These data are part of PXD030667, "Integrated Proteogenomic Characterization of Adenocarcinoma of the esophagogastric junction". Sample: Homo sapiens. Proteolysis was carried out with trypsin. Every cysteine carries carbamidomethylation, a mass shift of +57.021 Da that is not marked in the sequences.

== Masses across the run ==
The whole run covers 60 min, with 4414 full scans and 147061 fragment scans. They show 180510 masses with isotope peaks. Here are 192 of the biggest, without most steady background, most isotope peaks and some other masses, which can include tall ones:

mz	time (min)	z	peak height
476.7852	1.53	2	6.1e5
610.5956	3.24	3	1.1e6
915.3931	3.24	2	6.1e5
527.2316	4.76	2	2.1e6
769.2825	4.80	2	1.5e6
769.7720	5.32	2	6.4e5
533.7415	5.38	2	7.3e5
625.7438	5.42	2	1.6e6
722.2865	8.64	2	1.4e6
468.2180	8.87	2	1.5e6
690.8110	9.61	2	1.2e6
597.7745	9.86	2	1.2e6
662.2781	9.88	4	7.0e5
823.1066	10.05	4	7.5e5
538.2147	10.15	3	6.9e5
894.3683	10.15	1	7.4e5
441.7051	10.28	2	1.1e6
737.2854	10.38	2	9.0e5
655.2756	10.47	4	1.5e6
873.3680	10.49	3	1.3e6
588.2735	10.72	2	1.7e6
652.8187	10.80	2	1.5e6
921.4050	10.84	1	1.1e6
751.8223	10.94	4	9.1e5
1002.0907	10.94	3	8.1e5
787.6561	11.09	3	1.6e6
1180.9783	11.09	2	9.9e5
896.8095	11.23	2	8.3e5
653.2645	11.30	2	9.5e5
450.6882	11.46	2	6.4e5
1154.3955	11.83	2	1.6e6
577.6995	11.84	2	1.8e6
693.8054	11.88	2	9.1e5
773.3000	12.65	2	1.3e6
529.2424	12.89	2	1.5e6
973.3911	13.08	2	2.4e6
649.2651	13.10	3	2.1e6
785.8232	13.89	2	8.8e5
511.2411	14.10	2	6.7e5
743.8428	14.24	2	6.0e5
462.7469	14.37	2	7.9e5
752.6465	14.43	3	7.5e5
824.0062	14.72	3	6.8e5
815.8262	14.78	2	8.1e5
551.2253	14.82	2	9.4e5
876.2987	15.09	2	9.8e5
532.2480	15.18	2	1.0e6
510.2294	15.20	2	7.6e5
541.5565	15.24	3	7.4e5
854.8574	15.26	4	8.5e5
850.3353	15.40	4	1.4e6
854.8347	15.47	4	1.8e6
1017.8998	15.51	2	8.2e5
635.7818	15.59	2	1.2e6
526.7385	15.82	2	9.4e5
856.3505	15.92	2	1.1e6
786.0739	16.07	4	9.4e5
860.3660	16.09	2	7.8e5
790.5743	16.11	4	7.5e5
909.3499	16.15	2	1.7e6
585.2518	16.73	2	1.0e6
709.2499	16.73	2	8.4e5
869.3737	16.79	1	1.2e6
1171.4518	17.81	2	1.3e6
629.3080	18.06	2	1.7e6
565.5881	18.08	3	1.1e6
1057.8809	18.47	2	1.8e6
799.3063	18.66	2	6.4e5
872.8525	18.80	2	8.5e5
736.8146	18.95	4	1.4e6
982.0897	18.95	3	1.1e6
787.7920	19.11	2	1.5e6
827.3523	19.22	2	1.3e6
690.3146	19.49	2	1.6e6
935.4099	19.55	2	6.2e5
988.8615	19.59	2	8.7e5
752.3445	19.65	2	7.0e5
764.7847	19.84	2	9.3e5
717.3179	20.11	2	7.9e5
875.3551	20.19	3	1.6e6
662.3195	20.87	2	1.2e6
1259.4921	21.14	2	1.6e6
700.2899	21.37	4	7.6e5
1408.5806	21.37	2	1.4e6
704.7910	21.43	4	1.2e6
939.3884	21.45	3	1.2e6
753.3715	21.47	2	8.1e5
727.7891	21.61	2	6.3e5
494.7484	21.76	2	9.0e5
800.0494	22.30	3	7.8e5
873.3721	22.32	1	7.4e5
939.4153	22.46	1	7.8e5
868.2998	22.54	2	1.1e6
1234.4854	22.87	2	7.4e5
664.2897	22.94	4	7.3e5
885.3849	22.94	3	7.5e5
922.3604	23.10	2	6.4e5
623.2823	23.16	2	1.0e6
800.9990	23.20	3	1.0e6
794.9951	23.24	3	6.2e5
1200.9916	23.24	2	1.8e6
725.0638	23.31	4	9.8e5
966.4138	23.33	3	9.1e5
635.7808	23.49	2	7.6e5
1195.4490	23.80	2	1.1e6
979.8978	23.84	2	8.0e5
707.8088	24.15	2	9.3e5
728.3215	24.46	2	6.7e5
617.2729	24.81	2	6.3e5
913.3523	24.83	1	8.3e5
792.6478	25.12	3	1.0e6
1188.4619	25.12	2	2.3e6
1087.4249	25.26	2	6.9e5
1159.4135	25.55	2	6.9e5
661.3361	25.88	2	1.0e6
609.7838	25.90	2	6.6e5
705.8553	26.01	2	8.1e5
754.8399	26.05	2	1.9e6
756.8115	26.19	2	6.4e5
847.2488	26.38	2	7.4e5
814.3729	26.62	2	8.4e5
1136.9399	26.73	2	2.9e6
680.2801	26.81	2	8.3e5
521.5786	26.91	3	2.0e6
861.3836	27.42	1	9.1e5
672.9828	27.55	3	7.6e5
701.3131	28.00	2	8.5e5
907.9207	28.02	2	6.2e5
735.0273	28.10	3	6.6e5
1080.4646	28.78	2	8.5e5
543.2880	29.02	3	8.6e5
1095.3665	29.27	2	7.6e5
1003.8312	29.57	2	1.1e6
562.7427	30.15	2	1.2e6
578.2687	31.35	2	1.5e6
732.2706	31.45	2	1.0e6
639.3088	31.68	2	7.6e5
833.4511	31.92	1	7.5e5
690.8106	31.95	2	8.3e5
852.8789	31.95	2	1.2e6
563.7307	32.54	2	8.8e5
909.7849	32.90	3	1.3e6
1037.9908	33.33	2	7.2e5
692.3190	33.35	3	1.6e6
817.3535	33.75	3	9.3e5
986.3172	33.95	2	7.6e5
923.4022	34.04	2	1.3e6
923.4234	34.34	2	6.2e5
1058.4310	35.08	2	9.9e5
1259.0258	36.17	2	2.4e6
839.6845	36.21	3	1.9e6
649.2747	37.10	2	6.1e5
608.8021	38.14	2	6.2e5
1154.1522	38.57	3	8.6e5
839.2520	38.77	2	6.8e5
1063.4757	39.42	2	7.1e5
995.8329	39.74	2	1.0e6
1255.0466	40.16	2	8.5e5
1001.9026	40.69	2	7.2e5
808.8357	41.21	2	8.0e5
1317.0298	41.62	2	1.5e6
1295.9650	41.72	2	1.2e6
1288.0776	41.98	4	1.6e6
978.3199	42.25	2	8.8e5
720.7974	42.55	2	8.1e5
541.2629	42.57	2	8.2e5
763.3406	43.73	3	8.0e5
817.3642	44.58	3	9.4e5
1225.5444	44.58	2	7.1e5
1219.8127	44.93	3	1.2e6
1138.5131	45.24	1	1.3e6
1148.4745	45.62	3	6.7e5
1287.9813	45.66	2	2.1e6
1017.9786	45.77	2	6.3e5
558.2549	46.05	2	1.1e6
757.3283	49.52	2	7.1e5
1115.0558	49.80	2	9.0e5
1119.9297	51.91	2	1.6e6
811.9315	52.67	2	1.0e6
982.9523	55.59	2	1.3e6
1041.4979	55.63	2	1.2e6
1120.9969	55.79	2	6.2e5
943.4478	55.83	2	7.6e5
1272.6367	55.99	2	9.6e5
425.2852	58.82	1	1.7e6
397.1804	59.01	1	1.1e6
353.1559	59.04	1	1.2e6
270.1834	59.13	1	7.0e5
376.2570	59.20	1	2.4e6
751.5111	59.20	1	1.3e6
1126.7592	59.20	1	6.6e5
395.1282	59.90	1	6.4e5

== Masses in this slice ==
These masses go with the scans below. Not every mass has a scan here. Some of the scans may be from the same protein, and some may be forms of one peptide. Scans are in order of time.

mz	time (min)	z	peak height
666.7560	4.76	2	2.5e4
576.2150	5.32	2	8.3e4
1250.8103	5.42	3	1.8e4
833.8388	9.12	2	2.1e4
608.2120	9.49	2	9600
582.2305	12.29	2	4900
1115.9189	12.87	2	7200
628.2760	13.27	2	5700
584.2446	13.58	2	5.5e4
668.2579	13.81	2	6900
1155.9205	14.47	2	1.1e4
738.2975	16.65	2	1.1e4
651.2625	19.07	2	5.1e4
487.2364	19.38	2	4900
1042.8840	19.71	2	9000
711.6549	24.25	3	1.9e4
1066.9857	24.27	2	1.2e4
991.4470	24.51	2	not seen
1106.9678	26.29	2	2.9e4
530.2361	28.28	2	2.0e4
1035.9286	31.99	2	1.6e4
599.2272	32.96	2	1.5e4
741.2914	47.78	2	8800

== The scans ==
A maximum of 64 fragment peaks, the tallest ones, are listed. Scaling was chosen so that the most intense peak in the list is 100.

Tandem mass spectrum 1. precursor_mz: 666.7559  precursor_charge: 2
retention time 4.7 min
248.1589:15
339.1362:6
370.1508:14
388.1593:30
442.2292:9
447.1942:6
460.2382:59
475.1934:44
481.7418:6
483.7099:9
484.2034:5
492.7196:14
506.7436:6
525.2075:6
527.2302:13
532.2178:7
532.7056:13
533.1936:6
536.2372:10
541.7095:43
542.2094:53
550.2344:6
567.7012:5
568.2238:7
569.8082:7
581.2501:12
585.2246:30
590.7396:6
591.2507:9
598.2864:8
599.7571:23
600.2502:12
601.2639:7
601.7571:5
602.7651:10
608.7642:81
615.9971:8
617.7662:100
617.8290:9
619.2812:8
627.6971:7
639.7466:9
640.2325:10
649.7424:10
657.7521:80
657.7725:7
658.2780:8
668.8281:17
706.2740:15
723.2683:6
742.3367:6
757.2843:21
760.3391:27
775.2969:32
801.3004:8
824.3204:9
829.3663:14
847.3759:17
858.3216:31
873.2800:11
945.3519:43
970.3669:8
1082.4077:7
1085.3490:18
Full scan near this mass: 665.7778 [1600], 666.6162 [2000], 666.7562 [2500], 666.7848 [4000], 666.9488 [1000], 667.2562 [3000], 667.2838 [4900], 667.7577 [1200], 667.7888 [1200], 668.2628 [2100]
Peak assignments:
248.1589 → y_2
370.1508 → b_3-H2O
388.1593 → b_3
442.2292 → y_4-H2O
447.1942 → a_4
460.2382 → y_4
475.1934 → b_4
492.7196 → y_10-H3PO4++
532.2178 → b_5
532.7056 → y_10-H2O++
533.1936 → y_10-NH3++
536.2372 → y_11-H3PO4++
541.7095 → y_10++
542.2094 → y_10++ isotope
585.2246 → y_11++
617.7662 → precursor-H3PO4++
657.7521 → precursor-H2O++
706.2740 → b_7
760.3391 → y_8-H3PO4
775.2969 → b_8-H3PO4
801.3004 → y_7
847.3759 → y_9-H3PO4
858.3216 → y_8
873.2800 → b_8
945.3519 → y_9
1082.4077 → y_10
1085.3490 → b_10
Call: YSHSGSSS[Phospho]PDTK (firm, 98%)

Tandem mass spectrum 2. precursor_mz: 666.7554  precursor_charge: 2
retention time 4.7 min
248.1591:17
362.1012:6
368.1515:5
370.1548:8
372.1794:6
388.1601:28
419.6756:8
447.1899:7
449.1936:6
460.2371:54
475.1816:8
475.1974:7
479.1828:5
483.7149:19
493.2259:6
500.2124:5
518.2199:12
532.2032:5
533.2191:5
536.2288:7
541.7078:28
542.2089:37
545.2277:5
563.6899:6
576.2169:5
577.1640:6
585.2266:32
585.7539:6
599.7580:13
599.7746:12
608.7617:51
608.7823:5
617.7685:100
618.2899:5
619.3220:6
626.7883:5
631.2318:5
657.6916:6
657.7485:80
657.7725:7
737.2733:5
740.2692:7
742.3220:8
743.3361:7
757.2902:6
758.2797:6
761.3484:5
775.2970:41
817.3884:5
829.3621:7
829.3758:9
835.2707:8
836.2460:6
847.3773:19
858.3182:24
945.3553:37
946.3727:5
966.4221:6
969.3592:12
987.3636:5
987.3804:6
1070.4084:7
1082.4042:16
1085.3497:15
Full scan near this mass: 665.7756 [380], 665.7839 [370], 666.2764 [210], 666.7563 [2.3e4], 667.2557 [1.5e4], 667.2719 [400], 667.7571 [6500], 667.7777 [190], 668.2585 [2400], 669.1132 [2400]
The same precursor as scan 1 and at about the same time. Shared peaks include scan 1's b_10, y_2, y_4, y_8, y_9, y_10, y_10++ and y_11++.
Peak assignments:
248.1591 → y_2
388.1601 → b_3
460.2371 → y_4
541.7078 → y_10++
542.2089 → y_10++ isotope
576.2169 → y_11-H2O++
585.2266 → y_11++
617.7685 → precursor-H3PO4++
657.7485 → precursor-H2O++
775.2970 → b_8-H3PO4
847.3773 → y_9-H3PO4
858.3182 → y_8
945.3553 → y_9
987.3804 → b_10-H3PO4
1082.4042 → y_10
1085.3497 → b_10
Call: YSHSGSSS[Phospho]PDTK (fair, 80%); else YSHSGS[Phospho]SSPDTK (speculative, 10%); else YSHSGSS[Phospho]SPDTK (speculative, 10%)

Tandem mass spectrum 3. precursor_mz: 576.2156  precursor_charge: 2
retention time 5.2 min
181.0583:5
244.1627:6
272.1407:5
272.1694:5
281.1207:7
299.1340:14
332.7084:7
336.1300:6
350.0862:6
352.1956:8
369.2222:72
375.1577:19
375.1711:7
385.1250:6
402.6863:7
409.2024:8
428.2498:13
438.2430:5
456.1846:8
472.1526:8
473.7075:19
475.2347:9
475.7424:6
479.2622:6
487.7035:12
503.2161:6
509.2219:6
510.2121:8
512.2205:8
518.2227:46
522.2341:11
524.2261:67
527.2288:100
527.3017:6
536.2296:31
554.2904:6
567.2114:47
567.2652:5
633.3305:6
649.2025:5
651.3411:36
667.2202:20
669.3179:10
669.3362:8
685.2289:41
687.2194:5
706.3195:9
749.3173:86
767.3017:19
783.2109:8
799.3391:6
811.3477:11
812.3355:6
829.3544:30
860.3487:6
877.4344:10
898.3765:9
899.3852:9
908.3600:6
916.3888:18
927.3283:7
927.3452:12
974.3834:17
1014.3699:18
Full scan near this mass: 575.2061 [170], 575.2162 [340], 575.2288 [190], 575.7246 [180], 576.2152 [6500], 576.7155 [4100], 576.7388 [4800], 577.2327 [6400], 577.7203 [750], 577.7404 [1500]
Peak assignments:
272.1694 → y_2
352.1956 → y_3-NH3
369.2222 → y_3
375.1577 → y_7-H2O++
385.1250 → b_3
438.2430 → y_4-H3PO4
472.1526 → b_4
527.2288 → precursor-H3PO4++
536.2296 → y_4
567.2114 → precursor-H2O++
669.3362 → y_7-H3PO4
685.2289 → b_7-H3PO4
767.3017 → y_7
783.2109 → b_7
829.3544 → y_8-H3PO4
916.3888 → y_9-H3PO4
927.3452 → y_8
1014.3699 → y_9
Call: HSCSGSS[Phospho]PPR (good, 90%); else HSCSGS[Phospho]SPPR (speculative, 5%)

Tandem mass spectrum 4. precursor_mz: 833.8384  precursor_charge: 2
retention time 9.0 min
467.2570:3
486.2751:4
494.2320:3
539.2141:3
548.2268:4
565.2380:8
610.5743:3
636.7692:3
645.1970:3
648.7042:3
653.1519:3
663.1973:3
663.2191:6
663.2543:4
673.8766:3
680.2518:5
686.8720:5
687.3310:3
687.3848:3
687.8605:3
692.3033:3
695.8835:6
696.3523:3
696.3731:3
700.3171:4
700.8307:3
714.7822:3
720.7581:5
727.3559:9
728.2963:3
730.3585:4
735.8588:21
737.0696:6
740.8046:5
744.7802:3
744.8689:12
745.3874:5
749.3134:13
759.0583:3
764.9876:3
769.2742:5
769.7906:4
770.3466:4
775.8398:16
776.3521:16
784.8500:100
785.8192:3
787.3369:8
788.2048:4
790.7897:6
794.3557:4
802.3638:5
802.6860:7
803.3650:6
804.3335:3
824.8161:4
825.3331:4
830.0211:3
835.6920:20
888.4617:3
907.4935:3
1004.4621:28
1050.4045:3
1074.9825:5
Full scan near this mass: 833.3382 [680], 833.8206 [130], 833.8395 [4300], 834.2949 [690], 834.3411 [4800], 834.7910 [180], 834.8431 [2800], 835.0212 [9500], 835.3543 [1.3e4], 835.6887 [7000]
Peak assignments: -
Call: unknown

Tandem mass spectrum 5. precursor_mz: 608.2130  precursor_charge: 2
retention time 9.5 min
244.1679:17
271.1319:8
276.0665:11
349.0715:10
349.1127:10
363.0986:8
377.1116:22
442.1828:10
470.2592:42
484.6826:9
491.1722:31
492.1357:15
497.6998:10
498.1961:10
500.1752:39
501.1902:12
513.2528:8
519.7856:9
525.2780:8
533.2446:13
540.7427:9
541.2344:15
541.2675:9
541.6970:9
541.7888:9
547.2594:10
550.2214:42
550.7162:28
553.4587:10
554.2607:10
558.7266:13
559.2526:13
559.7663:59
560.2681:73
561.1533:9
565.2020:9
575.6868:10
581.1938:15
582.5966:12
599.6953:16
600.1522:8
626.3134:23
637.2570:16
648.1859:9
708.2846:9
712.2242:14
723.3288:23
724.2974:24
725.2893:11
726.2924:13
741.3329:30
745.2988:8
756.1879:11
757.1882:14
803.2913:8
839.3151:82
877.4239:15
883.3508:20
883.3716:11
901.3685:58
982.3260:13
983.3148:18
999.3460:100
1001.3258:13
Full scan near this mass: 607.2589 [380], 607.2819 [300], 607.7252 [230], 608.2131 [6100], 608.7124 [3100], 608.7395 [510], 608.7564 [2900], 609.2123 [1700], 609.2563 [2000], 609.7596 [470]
Peak assignments:
244.1679 → y_2
276.0665 → int. CD
349.1127 → a_3
363.0986 → int. CDS
377.1116 → b_3
470.2592 → y_4
491.1722 → y_8-H2O++
492.1357 → b_4
500.1752 → y_8++
561.1533 → b_5-H2O
599.6953 → precursor-NH3++
626.3134 → y_6-H3PO4
637.2570 → y_5
648.1859 → b_6-H3PO4
741.3329 → y_7-H3PO4
839.3151 → y_7
901.3685 → y_8-H3PO4
982.3260 → y_8-NH3
999.3460 → y_8
Call: SECDSS[Phospho]PEPK (good, 95%)

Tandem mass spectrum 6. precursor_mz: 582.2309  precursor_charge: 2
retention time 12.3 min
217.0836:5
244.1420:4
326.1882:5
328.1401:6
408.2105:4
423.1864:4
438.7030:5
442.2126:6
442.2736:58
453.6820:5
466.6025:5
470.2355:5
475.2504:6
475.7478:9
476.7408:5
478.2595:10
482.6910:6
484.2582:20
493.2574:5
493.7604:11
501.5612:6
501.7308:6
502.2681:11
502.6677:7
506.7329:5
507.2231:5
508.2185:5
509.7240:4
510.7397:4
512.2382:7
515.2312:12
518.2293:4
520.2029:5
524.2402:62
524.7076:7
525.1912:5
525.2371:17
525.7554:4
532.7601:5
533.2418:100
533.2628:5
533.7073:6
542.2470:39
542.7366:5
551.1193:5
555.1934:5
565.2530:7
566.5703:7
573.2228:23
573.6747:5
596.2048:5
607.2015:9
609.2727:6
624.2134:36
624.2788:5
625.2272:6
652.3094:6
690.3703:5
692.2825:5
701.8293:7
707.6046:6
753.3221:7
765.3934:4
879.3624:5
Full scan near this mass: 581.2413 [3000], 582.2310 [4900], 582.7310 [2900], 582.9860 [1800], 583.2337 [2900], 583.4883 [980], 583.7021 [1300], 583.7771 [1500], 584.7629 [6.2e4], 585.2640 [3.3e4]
Peak assignments:
244.1420 → b_2
442.2736 → y_4
533.2418 → precursor-H3PO4++
555.1934 → b_5
573.2228 → precursor-H2O++
609.2727 → y_5
624.2134 → b_6-H3PO4
753.3221 → y_7
Call: SRS[Phospho]GSS[Phospho]PGLR (tentative, 50%); else S[Phospho]RSGSS[Phospho]PGLR (speculative, 30%); else SRSGS[Phospho]S[Phospho]PGLR (speculative, 10%)

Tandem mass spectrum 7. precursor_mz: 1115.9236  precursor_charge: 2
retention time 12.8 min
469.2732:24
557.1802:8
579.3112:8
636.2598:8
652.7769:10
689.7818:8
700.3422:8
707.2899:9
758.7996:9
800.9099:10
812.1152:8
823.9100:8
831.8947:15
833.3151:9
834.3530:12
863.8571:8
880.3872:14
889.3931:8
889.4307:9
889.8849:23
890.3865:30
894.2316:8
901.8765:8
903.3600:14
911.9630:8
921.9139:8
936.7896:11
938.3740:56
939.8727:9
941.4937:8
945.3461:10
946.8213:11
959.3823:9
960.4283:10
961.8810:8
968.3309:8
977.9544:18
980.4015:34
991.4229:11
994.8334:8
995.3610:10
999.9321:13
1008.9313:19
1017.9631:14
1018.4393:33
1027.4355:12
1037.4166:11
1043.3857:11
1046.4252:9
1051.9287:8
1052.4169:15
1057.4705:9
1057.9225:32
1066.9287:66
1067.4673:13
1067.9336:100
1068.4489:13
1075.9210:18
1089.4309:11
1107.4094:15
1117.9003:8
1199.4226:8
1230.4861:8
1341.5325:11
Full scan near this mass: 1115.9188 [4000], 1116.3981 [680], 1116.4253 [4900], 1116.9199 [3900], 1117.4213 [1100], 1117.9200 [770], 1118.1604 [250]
Peak assignments:
469.2732 → y_4
834.3530 → b_7
889.3931 → y_15-H3PO4++
903.3600 → b_8-H3PO4
938.3740 → y_15++
945.3461 → b_16-H3PO4++
1046.4252 → y_8
1066.9287 → precursor-H3PO4++
1107.4094 → precursor-NH3++
1230.4861 → y_10
1341.5325 → b_11
Call: SST[Phospho]PPRQS[Phospho]PSRSS[Phospho]S[Phospho]PQPK (speculative, 25%); else SST[Phospho]PPRQS[Phospho]PSRS[Phospho]SS[Phospho]PQPK (speculative, 20%); else S[Phospho]STPPRQS[Phospho]PSRSS[Phospho]S[Phospho]PQPK (speculative, 5%); else SST[Phospho]PPRQS[Phospho]PS[Phospho]RSSS[Phospho]PQPK (speculative, 5%)

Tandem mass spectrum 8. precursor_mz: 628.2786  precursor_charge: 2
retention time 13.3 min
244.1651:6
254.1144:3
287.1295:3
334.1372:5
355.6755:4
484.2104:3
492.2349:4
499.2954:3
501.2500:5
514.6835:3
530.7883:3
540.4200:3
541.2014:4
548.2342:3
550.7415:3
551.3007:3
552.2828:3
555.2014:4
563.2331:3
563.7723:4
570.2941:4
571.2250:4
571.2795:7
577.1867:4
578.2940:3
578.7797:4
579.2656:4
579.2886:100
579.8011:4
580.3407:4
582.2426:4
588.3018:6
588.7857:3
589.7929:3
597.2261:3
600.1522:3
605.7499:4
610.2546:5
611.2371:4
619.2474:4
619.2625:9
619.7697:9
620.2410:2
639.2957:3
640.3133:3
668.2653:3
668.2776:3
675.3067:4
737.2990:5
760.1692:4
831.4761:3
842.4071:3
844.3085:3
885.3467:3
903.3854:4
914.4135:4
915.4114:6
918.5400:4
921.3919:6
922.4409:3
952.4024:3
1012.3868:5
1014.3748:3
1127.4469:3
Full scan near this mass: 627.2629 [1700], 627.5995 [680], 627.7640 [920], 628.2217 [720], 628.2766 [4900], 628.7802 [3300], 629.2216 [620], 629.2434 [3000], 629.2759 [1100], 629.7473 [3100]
Peak assignments:
244.1651 → y_2
501.2500 → y_4
563.2331 → b_5-H2O
570.2941 → b_6-H3PO4
579.2886 → precursor-H3PO4++
619.2625 → precursor-H2O++
619.7697 → precursor-NH3++
668.2776 → b_6
675.3067 → y_6
737.2990 → b_7-H2O
914.4135 → b_9-H3PO4
915.4114 → y_9-NH3
1012.3868 → b_9
Call: RS[Phospho]LSGSSPCPK (tentative, 40%); else RSLS[Phospho]GSSPCPK (speculative, 35%); else RSLSGSS[Phospho]PCPK (speculative, 10%)

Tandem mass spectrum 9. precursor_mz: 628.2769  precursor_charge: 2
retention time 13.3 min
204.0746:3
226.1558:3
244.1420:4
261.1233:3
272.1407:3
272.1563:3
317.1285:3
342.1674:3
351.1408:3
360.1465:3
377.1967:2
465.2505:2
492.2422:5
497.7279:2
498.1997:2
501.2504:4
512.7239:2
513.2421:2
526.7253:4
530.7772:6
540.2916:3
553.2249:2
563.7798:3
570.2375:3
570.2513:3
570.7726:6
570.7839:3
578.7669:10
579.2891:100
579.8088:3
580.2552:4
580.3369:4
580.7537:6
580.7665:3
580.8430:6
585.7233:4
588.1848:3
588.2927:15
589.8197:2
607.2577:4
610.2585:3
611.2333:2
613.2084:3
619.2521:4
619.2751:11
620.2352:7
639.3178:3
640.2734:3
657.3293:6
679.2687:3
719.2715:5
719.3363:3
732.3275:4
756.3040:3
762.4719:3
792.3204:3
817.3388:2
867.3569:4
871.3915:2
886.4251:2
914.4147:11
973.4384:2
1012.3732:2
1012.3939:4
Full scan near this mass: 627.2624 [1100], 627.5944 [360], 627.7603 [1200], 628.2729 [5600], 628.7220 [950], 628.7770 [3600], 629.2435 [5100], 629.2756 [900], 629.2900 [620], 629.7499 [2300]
Peak assignments:
226.1558 → y_2-H2O
244.1420 → b_2
498.1997 → y_9-NH3++
501.2504 → y_4
579.2891 → precursor-H3PO4++
588.2927 → y_5
619.2751 → precursor-H2O++
657.3293 → b_7-H3PO4
732.3275 → y_7
914.4147 → b_9-H3PO4
1012.3939 → b_9
Call: RSLS[Phospho]GSSPCPK (tentative, 50%); else RSLSGS[Phospho]SPCPK (speculative, 25%); else RSLSGSS[Phospho]PCPK (speculative, 10%); else RS[Phospho]LSGSSPCPK (speculative, 10%)

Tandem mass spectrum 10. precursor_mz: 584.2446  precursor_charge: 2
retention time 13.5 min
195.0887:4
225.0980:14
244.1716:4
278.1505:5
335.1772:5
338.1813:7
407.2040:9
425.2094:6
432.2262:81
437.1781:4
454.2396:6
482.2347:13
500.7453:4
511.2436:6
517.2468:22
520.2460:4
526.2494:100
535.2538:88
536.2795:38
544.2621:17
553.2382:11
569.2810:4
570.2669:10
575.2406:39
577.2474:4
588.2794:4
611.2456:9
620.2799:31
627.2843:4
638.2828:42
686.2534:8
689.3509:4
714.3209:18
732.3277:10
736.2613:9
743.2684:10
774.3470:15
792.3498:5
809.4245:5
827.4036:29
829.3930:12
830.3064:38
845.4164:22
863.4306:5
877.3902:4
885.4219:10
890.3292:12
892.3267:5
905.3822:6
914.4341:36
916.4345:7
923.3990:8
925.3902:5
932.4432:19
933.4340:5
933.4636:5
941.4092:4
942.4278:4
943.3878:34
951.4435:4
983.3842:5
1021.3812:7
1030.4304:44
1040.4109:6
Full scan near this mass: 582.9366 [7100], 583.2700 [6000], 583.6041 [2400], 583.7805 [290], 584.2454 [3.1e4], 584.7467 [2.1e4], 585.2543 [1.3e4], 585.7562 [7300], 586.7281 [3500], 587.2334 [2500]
Peak assignments:
225.0980 → b_2
278.1505 → y_2
335.1772 → y_3
338.1813 → b_3
407.2040 → b_4-H2O
425.2094 → b_4
432.2262 → y_4
454.2396 → a_5
482.2347 → b_5
535.2538 → precursor-H3PO4++
575.2406 → precursor-H2O++
588.2794 → y_6-H3PO4
638.2828 → b_7-H3PO4
686.2534 → y_6
732.3277 → y_8-H3PO4
736.2613 → b_7
743.2684 → y_7
792.3498 → b_9-H3PO4
830.3064 → y_8
845.4164 → y_9-H3PO4
890.3292 → b_9
923.3990 → b_10-H3PO4
925.3902 → y_9-H2O
932.4432 → y_10-H3PO4
943.3878 → y_9
1021.3812 → b_10
1030.4304 → y_10
Call: HSLSGSS[Phospho]PGMK (fair, 75%); else HSLSGS[Phospho]SPGMK (speculative, 25%)

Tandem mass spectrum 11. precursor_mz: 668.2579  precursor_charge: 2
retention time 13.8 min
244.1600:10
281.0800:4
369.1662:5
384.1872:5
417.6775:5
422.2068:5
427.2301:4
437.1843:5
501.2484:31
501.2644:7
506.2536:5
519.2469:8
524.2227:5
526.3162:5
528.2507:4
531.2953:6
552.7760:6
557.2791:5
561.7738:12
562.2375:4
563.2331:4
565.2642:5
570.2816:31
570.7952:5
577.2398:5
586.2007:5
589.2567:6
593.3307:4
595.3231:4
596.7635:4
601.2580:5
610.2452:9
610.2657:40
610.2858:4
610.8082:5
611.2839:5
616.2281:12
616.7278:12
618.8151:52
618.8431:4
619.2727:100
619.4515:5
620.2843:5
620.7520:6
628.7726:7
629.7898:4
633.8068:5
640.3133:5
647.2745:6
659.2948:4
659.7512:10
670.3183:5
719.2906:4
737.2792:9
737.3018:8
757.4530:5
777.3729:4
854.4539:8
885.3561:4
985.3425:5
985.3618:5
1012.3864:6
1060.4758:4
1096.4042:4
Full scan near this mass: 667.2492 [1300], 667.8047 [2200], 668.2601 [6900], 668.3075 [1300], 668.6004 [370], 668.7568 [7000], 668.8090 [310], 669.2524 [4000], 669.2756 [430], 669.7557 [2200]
Peak assignments:
417.6775 → b_8-H3PO4++
437.1843 → b_3
501.2484 → y_4
524.2227 → b_4
563.2331 → b_5-H2O
570.2816 → y_5-H3PO4
586.2007 → b_10-H2O++
619.2727 → precursor-H3PO4++
659.7512 → precursor-NH3++
737.2792 → y_6-H2O
737.3018 → b_7-H3PO4
Call: RS[Phospho]LSGSS[Phospho]PCPK (speculative, 35%); else RS[Phospho]LSGS[Phospho]SPCPK (speculative, 25%); else RSLS[Phospho]GSS[Phospho]PCPK (speculative, 15%); else RSLS[Phospho]GS[Phospho]SPCPK (speculative, 10%)

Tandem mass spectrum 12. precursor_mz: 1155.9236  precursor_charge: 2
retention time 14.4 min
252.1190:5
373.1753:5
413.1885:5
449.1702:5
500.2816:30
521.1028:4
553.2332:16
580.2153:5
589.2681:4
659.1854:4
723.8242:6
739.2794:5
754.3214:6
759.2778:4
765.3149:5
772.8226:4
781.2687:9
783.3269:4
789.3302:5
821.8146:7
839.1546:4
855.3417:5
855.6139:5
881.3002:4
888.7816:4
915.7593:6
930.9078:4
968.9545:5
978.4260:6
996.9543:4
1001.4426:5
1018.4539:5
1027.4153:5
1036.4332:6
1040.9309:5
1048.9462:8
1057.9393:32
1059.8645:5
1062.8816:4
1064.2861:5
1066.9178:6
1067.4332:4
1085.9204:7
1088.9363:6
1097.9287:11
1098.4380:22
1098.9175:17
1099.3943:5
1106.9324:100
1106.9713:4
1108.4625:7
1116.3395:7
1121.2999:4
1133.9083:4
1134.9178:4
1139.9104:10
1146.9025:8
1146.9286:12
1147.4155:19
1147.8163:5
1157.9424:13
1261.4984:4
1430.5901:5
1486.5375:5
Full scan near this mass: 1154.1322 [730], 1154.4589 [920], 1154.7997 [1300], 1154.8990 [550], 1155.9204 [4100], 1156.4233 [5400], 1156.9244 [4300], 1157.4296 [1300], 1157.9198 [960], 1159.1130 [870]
Peak assignments:
500.2816 → y_4
754.3214 → y_6
772.8226 → y_13-H3PO4++
783.3269 → b_8-H3PO4
821.8146 → y_13++
881.3002 → b_8
1059.8645 → b_18-H2O++
1106.9324 → precursor-H3PO4++
1146.9286 → precursor-H2O++
1147.4155 → precursor-NH3++
Call: GQSQTS[Phospho]PDHRS[Phospho]DTSS[Phospho]PEVR (speculative, 10%); else GQSQTS[Phospho]PDHRSDTS[Phospho]S[Phospho]PEVR (speculative, 10%); else GQSQTS[Phospho]PDHRSDT[Phospho]SS[Phospho]PEVR (speculative, 10%); else GQS[Phospho]QTSPDHRS[Phospho]DTSS[Phospho]PEVR (speculative, 10%)

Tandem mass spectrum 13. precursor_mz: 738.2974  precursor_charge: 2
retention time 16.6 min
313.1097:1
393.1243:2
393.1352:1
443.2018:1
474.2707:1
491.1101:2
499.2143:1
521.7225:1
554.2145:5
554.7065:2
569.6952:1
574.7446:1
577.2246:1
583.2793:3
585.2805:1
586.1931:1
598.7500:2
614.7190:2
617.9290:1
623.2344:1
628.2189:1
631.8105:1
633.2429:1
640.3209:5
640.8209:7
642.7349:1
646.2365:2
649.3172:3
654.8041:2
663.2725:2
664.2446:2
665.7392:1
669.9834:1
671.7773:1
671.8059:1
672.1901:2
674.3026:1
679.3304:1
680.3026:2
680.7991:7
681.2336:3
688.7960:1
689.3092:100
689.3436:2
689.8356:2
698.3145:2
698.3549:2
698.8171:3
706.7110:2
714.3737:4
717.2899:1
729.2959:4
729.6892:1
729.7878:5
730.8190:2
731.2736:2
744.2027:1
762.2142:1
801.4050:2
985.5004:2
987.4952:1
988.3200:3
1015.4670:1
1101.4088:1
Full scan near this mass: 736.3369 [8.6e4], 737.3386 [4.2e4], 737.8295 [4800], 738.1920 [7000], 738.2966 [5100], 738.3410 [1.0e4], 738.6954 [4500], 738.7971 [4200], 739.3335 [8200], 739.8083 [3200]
Peak assignments:
393.1243 → b_3-H3PO4
491.1101 → b_3
654.8041 → y_11++
664.2446 → b_6-H3PO4
689.3092 → precursor-H3PO4++
714.3737 → y_6
729.2959 → precursor-H2O++
729.7878 → precursor-NH3++
744.2027 → b_6-H2O
762.2142 → b_6
801.4050 → y_7
985.5004 → y_9
988.3200 → b_8
1101.4088 → b_9
Call: S[Phospho]RS[Phospho]PSSPELNNK (firm, 98%)

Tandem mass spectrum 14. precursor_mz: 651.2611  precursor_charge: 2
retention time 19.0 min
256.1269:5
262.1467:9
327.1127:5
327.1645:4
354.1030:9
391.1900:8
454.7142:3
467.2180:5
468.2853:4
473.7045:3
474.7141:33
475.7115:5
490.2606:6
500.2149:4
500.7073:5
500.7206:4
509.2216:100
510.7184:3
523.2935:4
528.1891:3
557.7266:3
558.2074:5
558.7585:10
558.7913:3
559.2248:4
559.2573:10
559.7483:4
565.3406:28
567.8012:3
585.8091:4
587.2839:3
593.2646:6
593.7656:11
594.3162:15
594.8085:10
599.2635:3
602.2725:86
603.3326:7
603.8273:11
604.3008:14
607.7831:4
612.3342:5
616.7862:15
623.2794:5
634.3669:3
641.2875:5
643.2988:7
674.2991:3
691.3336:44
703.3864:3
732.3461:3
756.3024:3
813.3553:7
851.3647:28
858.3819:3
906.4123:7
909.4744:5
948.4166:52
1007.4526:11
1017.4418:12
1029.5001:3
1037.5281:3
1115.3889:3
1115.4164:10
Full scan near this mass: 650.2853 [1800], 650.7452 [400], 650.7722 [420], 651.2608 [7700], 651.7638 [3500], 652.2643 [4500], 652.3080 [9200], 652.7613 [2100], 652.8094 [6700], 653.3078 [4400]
Peak assignments:
256.1269 → b_3-H3PO4
262.1467 → y_2
354.1030 → b_3
391.1900 → y_3
474.7141 → y_8++
490.2606 → y_4
509.2216 → y_9-H3PO4++
558.2074 → y_9++
558.7585 → y_10-H3PO4++
559.2573 → y_10-H3PO4++ isotope
587.2839 → y_5-NH3
602.2725 → precursor-H3PO4++
604.3008 → y_5
674.2991 → y_6-NH3
691.3336 → y_6
813.3553 → b_8-H3PO4
851.3647 → y_7
948.4166 → y_8
1017.4418 → y_9-H3PO4
1115.4164 → y_9
Call: SVS[Phospho]PCSNVESR (firm, 99%)

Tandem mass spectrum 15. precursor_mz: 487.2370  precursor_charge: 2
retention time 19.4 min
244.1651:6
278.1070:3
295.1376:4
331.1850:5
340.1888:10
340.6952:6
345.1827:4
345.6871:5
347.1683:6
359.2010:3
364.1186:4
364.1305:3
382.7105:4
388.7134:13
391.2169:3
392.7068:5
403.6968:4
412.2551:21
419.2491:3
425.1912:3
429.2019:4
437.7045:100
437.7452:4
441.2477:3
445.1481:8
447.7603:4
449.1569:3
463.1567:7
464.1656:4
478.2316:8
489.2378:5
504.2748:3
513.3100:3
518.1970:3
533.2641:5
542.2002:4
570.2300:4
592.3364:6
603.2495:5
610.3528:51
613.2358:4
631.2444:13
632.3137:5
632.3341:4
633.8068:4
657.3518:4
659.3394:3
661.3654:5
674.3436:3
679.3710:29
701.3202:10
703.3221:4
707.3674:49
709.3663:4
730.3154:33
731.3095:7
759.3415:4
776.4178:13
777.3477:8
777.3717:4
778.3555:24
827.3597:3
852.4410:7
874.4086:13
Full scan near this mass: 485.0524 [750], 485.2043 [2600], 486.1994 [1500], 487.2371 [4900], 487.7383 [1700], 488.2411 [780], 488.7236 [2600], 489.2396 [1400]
Peak assignments:
244.1651 → y_2
340.1888 → y_7-H3PO4++
364.1305 → b_3
388.7134 → y_8-H3PO4++
412.2551 → y_4
429.2019 → y_8-NH3++
437.7045 → y_8++
463.1567 → int. PS[Phospho]PT
478.2316 → precursor-H2O++
513.3100 → y_5
592.3364 → y_6-H2O
610.3528 → y_6
631.2444 → int. PS[Phospho]PTPA
632.3341 → b_7-H3PO4
679.3710 → y_7-H3PO4
730.3154 → b_7
759.3415 → y_7-H2O
776.4178 → y_8-H3PO4
777.3477 → y_7
827.3597 → b_8
874.4086 → y_8
Call: VPS[Phospho]PTPAPK (firm, 99%)

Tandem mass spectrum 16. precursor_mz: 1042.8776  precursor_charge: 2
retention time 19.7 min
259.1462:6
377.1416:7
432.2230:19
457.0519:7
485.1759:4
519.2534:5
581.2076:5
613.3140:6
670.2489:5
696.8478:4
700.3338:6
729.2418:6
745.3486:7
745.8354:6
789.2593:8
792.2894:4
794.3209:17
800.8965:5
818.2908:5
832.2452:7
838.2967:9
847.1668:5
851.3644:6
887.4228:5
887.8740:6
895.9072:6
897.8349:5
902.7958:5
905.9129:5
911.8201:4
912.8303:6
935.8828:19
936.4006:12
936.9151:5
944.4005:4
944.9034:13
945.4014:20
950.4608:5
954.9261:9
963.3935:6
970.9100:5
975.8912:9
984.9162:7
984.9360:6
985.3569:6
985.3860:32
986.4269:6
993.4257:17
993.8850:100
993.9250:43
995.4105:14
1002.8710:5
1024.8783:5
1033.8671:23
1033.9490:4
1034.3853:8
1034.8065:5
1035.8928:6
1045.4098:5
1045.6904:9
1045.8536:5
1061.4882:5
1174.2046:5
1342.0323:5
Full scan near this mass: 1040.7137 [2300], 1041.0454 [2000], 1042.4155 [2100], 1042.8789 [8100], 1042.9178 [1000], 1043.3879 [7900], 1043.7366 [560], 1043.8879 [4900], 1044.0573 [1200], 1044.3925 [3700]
Peak assignments: -
Call: no confident match

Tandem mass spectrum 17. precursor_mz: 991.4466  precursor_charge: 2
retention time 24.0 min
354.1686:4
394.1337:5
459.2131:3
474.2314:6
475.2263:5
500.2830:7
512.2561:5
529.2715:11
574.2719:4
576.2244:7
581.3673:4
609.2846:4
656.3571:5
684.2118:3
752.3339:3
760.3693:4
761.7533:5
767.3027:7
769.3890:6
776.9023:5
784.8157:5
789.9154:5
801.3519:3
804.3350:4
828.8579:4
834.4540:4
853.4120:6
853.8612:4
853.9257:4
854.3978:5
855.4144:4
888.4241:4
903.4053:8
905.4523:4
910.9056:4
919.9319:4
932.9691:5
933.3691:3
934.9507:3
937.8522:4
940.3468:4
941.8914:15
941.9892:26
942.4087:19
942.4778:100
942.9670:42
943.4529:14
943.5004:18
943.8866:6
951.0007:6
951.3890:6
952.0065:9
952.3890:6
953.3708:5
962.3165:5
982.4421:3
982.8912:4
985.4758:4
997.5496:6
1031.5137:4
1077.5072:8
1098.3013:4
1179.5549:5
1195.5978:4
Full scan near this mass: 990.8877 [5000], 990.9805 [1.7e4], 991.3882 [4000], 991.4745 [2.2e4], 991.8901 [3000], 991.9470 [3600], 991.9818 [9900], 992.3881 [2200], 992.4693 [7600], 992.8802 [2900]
Peak assignments:
529.2715 → y_4
576.2244 → b_6
767.3027 → y_6
804.3350 → b_8
853.4120 → y_8-H3PO4
903.4053 → b_9
910.9056 → y_16-NH3++
933.3691 → y_8-H2O
951.3890 → y_8
952.3890 → y_8 isotope
982.4421 → precursor-H2O++
1195.5978 → y_11-H3PO4
Call: SGSSQELDVKPSAS[Phospho]PQER (fair, 80%); else SGSSQELDVKPS[Phospho]ASPQER (speculative, 5%)

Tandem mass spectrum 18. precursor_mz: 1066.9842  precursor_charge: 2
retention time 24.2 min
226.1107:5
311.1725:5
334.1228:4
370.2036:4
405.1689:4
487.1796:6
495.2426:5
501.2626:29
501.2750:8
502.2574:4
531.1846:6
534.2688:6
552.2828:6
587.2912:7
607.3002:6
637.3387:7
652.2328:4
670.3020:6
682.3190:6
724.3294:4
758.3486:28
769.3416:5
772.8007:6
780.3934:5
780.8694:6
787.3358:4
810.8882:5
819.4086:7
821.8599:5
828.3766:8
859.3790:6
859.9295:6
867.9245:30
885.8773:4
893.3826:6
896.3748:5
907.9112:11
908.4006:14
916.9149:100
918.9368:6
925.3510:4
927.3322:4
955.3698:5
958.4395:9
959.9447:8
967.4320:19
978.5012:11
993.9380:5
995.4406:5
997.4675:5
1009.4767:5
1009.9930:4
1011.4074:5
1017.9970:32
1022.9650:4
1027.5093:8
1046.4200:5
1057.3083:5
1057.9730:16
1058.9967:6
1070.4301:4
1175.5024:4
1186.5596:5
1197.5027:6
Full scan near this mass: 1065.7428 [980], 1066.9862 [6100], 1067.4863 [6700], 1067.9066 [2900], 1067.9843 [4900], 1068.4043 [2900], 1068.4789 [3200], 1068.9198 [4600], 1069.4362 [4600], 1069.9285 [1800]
Peak assignments:
501.2626 → y_4
534.2688 → b_6-H2O
552.2828 → b_6
758.3486 → y_6
819.4086 → y_16-H3PO4++
859.3790 → y_16-H2O++
867.9245 → y_17-H3PO4++
907.9112 → y_17-H2O++
908.4006 → y_17-NH3++
916.9149 → y_17++
925.3510 → y_7
958.4395 → y_18-H2O++
967.4320 → y_18++
993.9380 → b_19++
1017.9970 → precursor-H3PO4++
1022.9650 → y_19-NH3++
1057.9730 → precursor-H2O++
1186.5596 → y_11-H3PO4
1197.5027 → y_10
Call: AQTPPGPSLSGSKS[Phospho]PCPQEK (good, 95%)

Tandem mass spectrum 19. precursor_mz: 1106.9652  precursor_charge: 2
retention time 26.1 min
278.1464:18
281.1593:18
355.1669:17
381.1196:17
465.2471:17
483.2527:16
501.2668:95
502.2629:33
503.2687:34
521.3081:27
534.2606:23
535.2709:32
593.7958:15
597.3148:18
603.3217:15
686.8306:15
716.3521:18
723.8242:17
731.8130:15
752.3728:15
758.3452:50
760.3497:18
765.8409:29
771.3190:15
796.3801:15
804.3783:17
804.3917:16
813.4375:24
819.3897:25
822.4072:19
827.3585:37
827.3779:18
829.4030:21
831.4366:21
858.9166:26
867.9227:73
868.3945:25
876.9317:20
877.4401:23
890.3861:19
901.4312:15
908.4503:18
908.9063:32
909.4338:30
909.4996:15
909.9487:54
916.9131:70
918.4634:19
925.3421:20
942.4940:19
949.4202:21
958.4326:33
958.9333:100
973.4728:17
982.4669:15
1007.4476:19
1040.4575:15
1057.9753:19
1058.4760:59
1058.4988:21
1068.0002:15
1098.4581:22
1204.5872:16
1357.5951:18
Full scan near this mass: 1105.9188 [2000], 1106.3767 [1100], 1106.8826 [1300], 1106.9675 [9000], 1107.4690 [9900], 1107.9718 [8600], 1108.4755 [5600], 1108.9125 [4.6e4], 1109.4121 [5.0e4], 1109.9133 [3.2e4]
Relative to scan 18, this peptide measures about 79.96 Da heavier. Recurring here: scan 18's y_4, y_6, y_7 and y_17++.
Peak assignments:
381.1196 → b_3
483.2527 → y_4-H2O
501.2668 → y_4
534.2606 → b_6-H3PO4
758.3452 → y_6
819.3897 → y_16-H3PO4++
827.3779 → y_7-H3PO4
831.4366 → b_9-H3PO4
867.9227 → y_17-H3PO4++
868.3945 → y_16++
916.9131 → y_17++
918.4634 → b_10-H3PO4
925.3421 → y_7
958.4326 → y_18-H3PO4++
1057.9753 → precursor-H3PO4++
1098.4581 → precursor-NH3++
1357.5951 → b_14-H3PO4
Call: AQT[Phospho]PPGPSLSGSKS[Phospho]PCPQEK (fair, 65%); else AQT[Phospho]PPGPSLSGS[Phospho]KSPCPQEK (speculative, 15%)

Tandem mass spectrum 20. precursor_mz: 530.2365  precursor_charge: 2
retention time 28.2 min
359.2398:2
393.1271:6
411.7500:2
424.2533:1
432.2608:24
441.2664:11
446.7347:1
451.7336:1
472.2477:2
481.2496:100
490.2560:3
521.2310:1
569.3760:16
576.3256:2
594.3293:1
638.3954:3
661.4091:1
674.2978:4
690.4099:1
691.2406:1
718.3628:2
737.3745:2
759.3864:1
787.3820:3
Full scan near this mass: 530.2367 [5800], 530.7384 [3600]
Peak assignments:
359.2398 → y_3
393.1271 → b_3-H3PO4
446.7347 → y_7++
481.2496 → precursor-H3PO4++
521.2310 → precursor-H2O++
569.3760 → y_5
638.3954 → y_6-H3PO4
674.2978 → b_6-H3PO4
718.3628 → y_6-H2O
787.3820 → b_7-H3PO4
Call: S[Phospho]RS[Phospho]PLAIR (firm, 99%)

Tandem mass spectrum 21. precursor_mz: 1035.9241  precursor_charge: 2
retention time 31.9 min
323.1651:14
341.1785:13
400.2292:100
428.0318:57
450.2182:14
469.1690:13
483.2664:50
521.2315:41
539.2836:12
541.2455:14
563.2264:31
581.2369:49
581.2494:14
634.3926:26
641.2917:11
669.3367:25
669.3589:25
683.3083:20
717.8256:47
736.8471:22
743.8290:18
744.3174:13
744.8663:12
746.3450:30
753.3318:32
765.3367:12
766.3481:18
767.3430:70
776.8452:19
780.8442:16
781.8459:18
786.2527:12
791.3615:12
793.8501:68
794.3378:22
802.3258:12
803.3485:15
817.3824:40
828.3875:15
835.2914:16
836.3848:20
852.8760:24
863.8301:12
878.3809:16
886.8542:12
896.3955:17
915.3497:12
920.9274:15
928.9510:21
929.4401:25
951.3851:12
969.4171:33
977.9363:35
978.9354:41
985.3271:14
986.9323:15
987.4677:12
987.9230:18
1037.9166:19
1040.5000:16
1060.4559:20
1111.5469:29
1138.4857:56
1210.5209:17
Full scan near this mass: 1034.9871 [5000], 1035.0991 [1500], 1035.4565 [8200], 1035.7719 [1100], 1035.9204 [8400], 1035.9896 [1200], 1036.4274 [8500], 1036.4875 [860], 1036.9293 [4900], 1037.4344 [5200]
Peak assignments:
400.2292 → y_3
469.1690 → int. SITS[Phospho]
483.2664 → y_4-H3PO4
563.2264 → y_4-H2O
717.8256 → y_12++
767.3430 → y_6
878.3809 → y_7-NH3
986.9323 → precursor-H3PO4++
1040.5000 → y_9-H3PO4
1111.5469 → y_10-H3PO4
1138.4857 → y_9
Call: [Gln->pyro-Glu]-QGSITS[Phospho]PQANEQSVT[Phospho]PQR (tentative, 40%); else [Gln->pyro-Glu]-QGSIT[Phospho]SPQANEQSVT[Phospho]PQR (speculative, 35%); else [Gln->pyro-Glu]-QGS[Phospho]ITSPQANEQSVT[Phospho]PQR (speculative, 15%)

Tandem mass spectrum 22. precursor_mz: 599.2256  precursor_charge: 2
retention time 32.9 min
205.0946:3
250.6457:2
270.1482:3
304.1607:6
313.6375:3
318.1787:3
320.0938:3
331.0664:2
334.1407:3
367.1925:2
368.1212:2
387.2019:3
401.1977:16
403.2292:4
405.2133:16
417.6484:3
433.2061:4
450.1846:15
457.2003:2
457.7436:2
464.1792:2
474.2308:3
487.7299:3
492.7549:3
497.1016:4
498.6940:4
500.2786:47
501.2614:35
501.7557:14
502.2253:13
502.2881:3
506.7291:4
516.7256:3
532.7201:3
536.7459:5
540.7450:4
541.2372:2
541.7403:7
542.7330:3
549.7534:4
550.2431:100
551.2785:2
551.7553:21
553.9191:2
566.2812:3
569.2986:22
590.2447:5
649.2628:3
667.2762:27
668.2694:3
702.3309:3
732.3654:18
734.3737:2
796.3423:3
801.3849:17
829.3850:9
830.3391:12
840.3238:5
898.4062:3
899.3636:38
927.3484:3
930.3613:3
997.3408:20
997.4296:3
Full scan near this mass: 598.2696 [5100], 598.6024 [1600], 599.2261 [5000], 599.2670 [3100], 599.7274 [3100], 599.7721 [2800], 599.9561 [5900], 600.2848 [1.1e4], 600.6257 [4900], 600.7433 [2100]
Peak assignments:
250.6457 → y_4++
270.1482 → b_3-H3PO4
304.1607 → y_2
331.0664 → int. S[Phospho]Y
334.1407 → y_5++
368.1212 → b_3
403.2292 → y_3
433.2061 → b_4-H3PO4
450.1846 → y_7-H3PO4++
500.2786 → y_4
506.7291 → y_8-H3PO4++
550.2431 → precursor-H3PO4++
569.2986 → y_5-H3PO4
649.2628 → y_5-H2O
667.2762 → y_5
732.3654 → y_6-H3PO4
796.3423 → b_7-H3PO4
830.3391 → y_6
899.3636 → y_7-H3PO4
997.3408 → y_7
Call: SLS[Phospho]YS[Phospho]PVER (firm, 98%)

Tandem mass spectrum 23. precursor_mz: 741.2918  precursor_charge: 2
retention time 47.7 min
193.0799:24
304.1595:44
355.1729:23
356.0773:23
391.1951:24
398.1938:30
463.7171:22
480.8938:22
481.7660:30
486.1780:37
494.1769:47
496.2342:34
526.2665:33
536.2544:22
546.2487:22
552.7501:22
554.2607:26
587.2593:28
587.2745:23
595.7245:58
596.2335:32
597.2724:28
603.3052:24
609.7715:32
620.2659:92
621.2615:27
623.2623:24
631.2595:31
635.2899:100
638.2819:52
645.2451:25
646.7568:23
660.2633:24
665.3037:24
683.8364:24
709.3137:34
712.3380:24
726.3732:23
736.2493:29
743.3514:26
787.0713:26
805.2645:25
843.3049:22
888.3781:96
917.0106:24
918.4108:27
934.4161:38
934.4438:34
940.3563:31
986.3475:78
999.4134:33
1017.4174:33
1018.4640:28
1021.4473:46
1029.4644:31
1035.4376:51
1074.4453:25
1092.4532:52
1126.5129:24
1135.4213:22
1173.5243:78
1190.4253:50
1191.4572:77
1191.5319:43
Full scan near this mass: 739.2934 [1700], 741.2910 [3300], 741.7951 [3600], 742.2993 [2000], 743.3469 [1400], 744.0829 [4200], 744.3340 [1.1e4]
Peak assignments:
193.0799 → y_2
356.0773 → b_3
391.1951 → int. FGVS
496.2342 → y_5
638.2819 → b_7-H3PO4
736.2493 → b_7
805.2645 → b_8-H2O
888.3781 → b_9-H3PO4
986.3475 → b_9
1029.4644 → y_10
1035.4376 → b_10-H3PO4
1092.4532 → b_11-H3PO4
1126.5129 → y_11
1190.4253 → b_11
1191.5319 → b_12-H3PO4
Call: S[Phospho]STPPGESYFGVSS (fair, 80%); else SST[Phospho]PPGESYFGVSS (speculative, 10%); else SS[Phospho]TPPGESYFGVSS (speculative, 10%)

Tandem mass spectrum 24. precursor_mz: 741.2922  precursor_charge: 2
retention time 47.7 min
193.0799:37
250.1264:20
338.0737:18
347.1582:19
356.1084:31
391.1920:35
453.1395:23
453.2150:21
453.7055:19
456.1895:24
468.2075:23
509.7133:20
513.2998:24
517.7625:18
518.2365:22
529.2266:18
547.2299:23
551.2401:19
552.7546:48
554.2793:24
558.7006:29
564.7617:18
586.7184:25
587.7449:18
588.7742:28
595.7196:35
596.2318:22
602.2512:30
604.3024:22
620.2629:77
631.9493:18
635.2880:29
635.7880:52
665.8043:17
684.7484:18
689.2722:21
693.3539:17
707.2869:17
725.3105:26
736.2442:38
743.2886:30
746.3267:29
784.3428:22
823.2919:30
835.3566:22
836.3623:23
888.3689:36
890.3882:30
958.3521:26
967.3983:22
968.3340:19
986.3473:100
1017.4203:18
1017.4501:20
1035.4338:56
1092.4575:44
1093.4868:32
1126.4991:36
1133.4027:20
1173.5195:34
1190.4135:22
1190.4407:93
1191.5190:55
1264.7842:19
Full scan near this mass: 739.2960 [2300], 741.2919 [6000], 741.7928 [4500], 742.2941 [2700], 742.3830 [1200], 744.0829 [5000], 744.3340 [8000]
Peak assignments:
193.0799 → y_2
338.0737 → b_3-H2O
453.1395 → b_4
468.2075 → int. PPGES
725.3105 → b_8-H3PO4
736.2442 → b_7
746.3267 → y_7
823.2919 → b_8
888.3689 → b_9-H3PO4
958.3521 → a_9
968.3340 → b_9-H2O
986.3473 → b_9
1035.4338 → b_10-H3PO4
1092.4575 → b_11-H3PO4
1126.4991 → y_11
1133.4027 → b_10
1190.4407 → b_11
1191.5190 → b_12-H3PO4
Call: S[Phospho]STPPGESYFGVSS (good, 90%)

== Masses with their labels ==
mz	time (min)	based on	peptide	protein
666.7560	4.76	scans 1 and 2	YSHSGSSS[Phospho]PDTK	SRRM2
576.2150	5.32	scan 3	HSCSGSS[Phospho]PPR (site uncertain)	SRRM2
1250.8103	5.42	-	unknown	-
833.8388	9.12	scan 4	unknown	-
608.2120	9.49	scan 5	SECDSS[Phospho]PEPK	SRRM2
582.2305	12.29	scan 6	SRS[Phospho]GSS[Phospho]PGLR (site uncertain)	SRRM2
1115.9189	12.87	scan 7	SST[Phospho]PPRQS[Phospho]PSRSS[Phospho]S[Phospho]PQPK (only a guess)	SRRM2, if the peptide is right
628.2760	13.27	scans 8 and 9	RSLS[Phospho]GSSPCPK (site uncertain)	SRRM2
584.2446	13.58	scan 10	HSLSGSS[Phospho]PGMK (site uncertain)	SRRM2
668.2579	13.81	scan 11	RS[Phospho]LSGSS[Phospho]PCPK (site uncertain)	SRRM2
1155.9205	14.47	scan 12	GQSQTS[Phospho]PDHRS[Phospho]DTSS[Phospho]PEVR (only a guess)	SRRM2, if the peptide is right
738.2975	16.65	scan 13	S[Phospho]RS[Phospho]PSSPELNNK	SRRM2
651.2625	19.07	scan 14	SVS[Phospho]PCSNVESR	SRRM2
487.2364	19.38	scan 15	VPS[Phospho]PTPAPK	SRRM2
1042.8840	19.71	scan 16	unknown	-
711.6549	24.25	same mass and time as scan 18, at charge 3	AQTPPGPSLSGSKS[Phospho]PCPQEK	SRRM2
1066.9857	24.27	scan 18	AQTPPGPSLSGSKS[Phospho]PCPQEK	SRRM2
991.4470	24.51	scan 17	SGSSQELDVKPSAS[Phospho]PQER (site uncertain)	SRRM2
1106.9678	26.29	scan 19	AQT[Phospho]PPGPSLSGSKS[Phospho]PCPQEK (site uncertain)	SRRM2
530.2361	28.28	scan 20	S[Phospho]RS[Phospho]PLAIR	SRRM2
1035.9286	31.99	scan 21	[Gln->pyro-Glu]-QGSITS[Phospho]PQANEQSVT[Phospho]PQR (site uncertain)	SRRM2
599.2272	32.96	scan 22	SLS[Phospho]YS[Phospho]PVER	SRRM2
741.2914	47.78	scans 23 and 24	S[Phospho]STPPGESYFGVSS	SRRM2

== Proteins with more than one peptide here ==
- Scans 1, 2, 3, 5, 6, 8, 9, 10, 11, 13, 14, 15, 17, 18, 19, 20, 21, 22, 23 and 24: 15 peptides of Serine/arginine repetitive matrix protein 2 (SRRM2, Q9UQ35). These scans cover residues 777-787, 852-869, 889-898, 952-962, 967-978, 1001-1020, 1041-1054, 1439-1448, 1457-1467, 1478-1487, 1497-1508, 1539-1556, 2044-2051, 2579-2587 and 2690-2698 of its 2752 residues. Scans 7 and 12 may belong here too.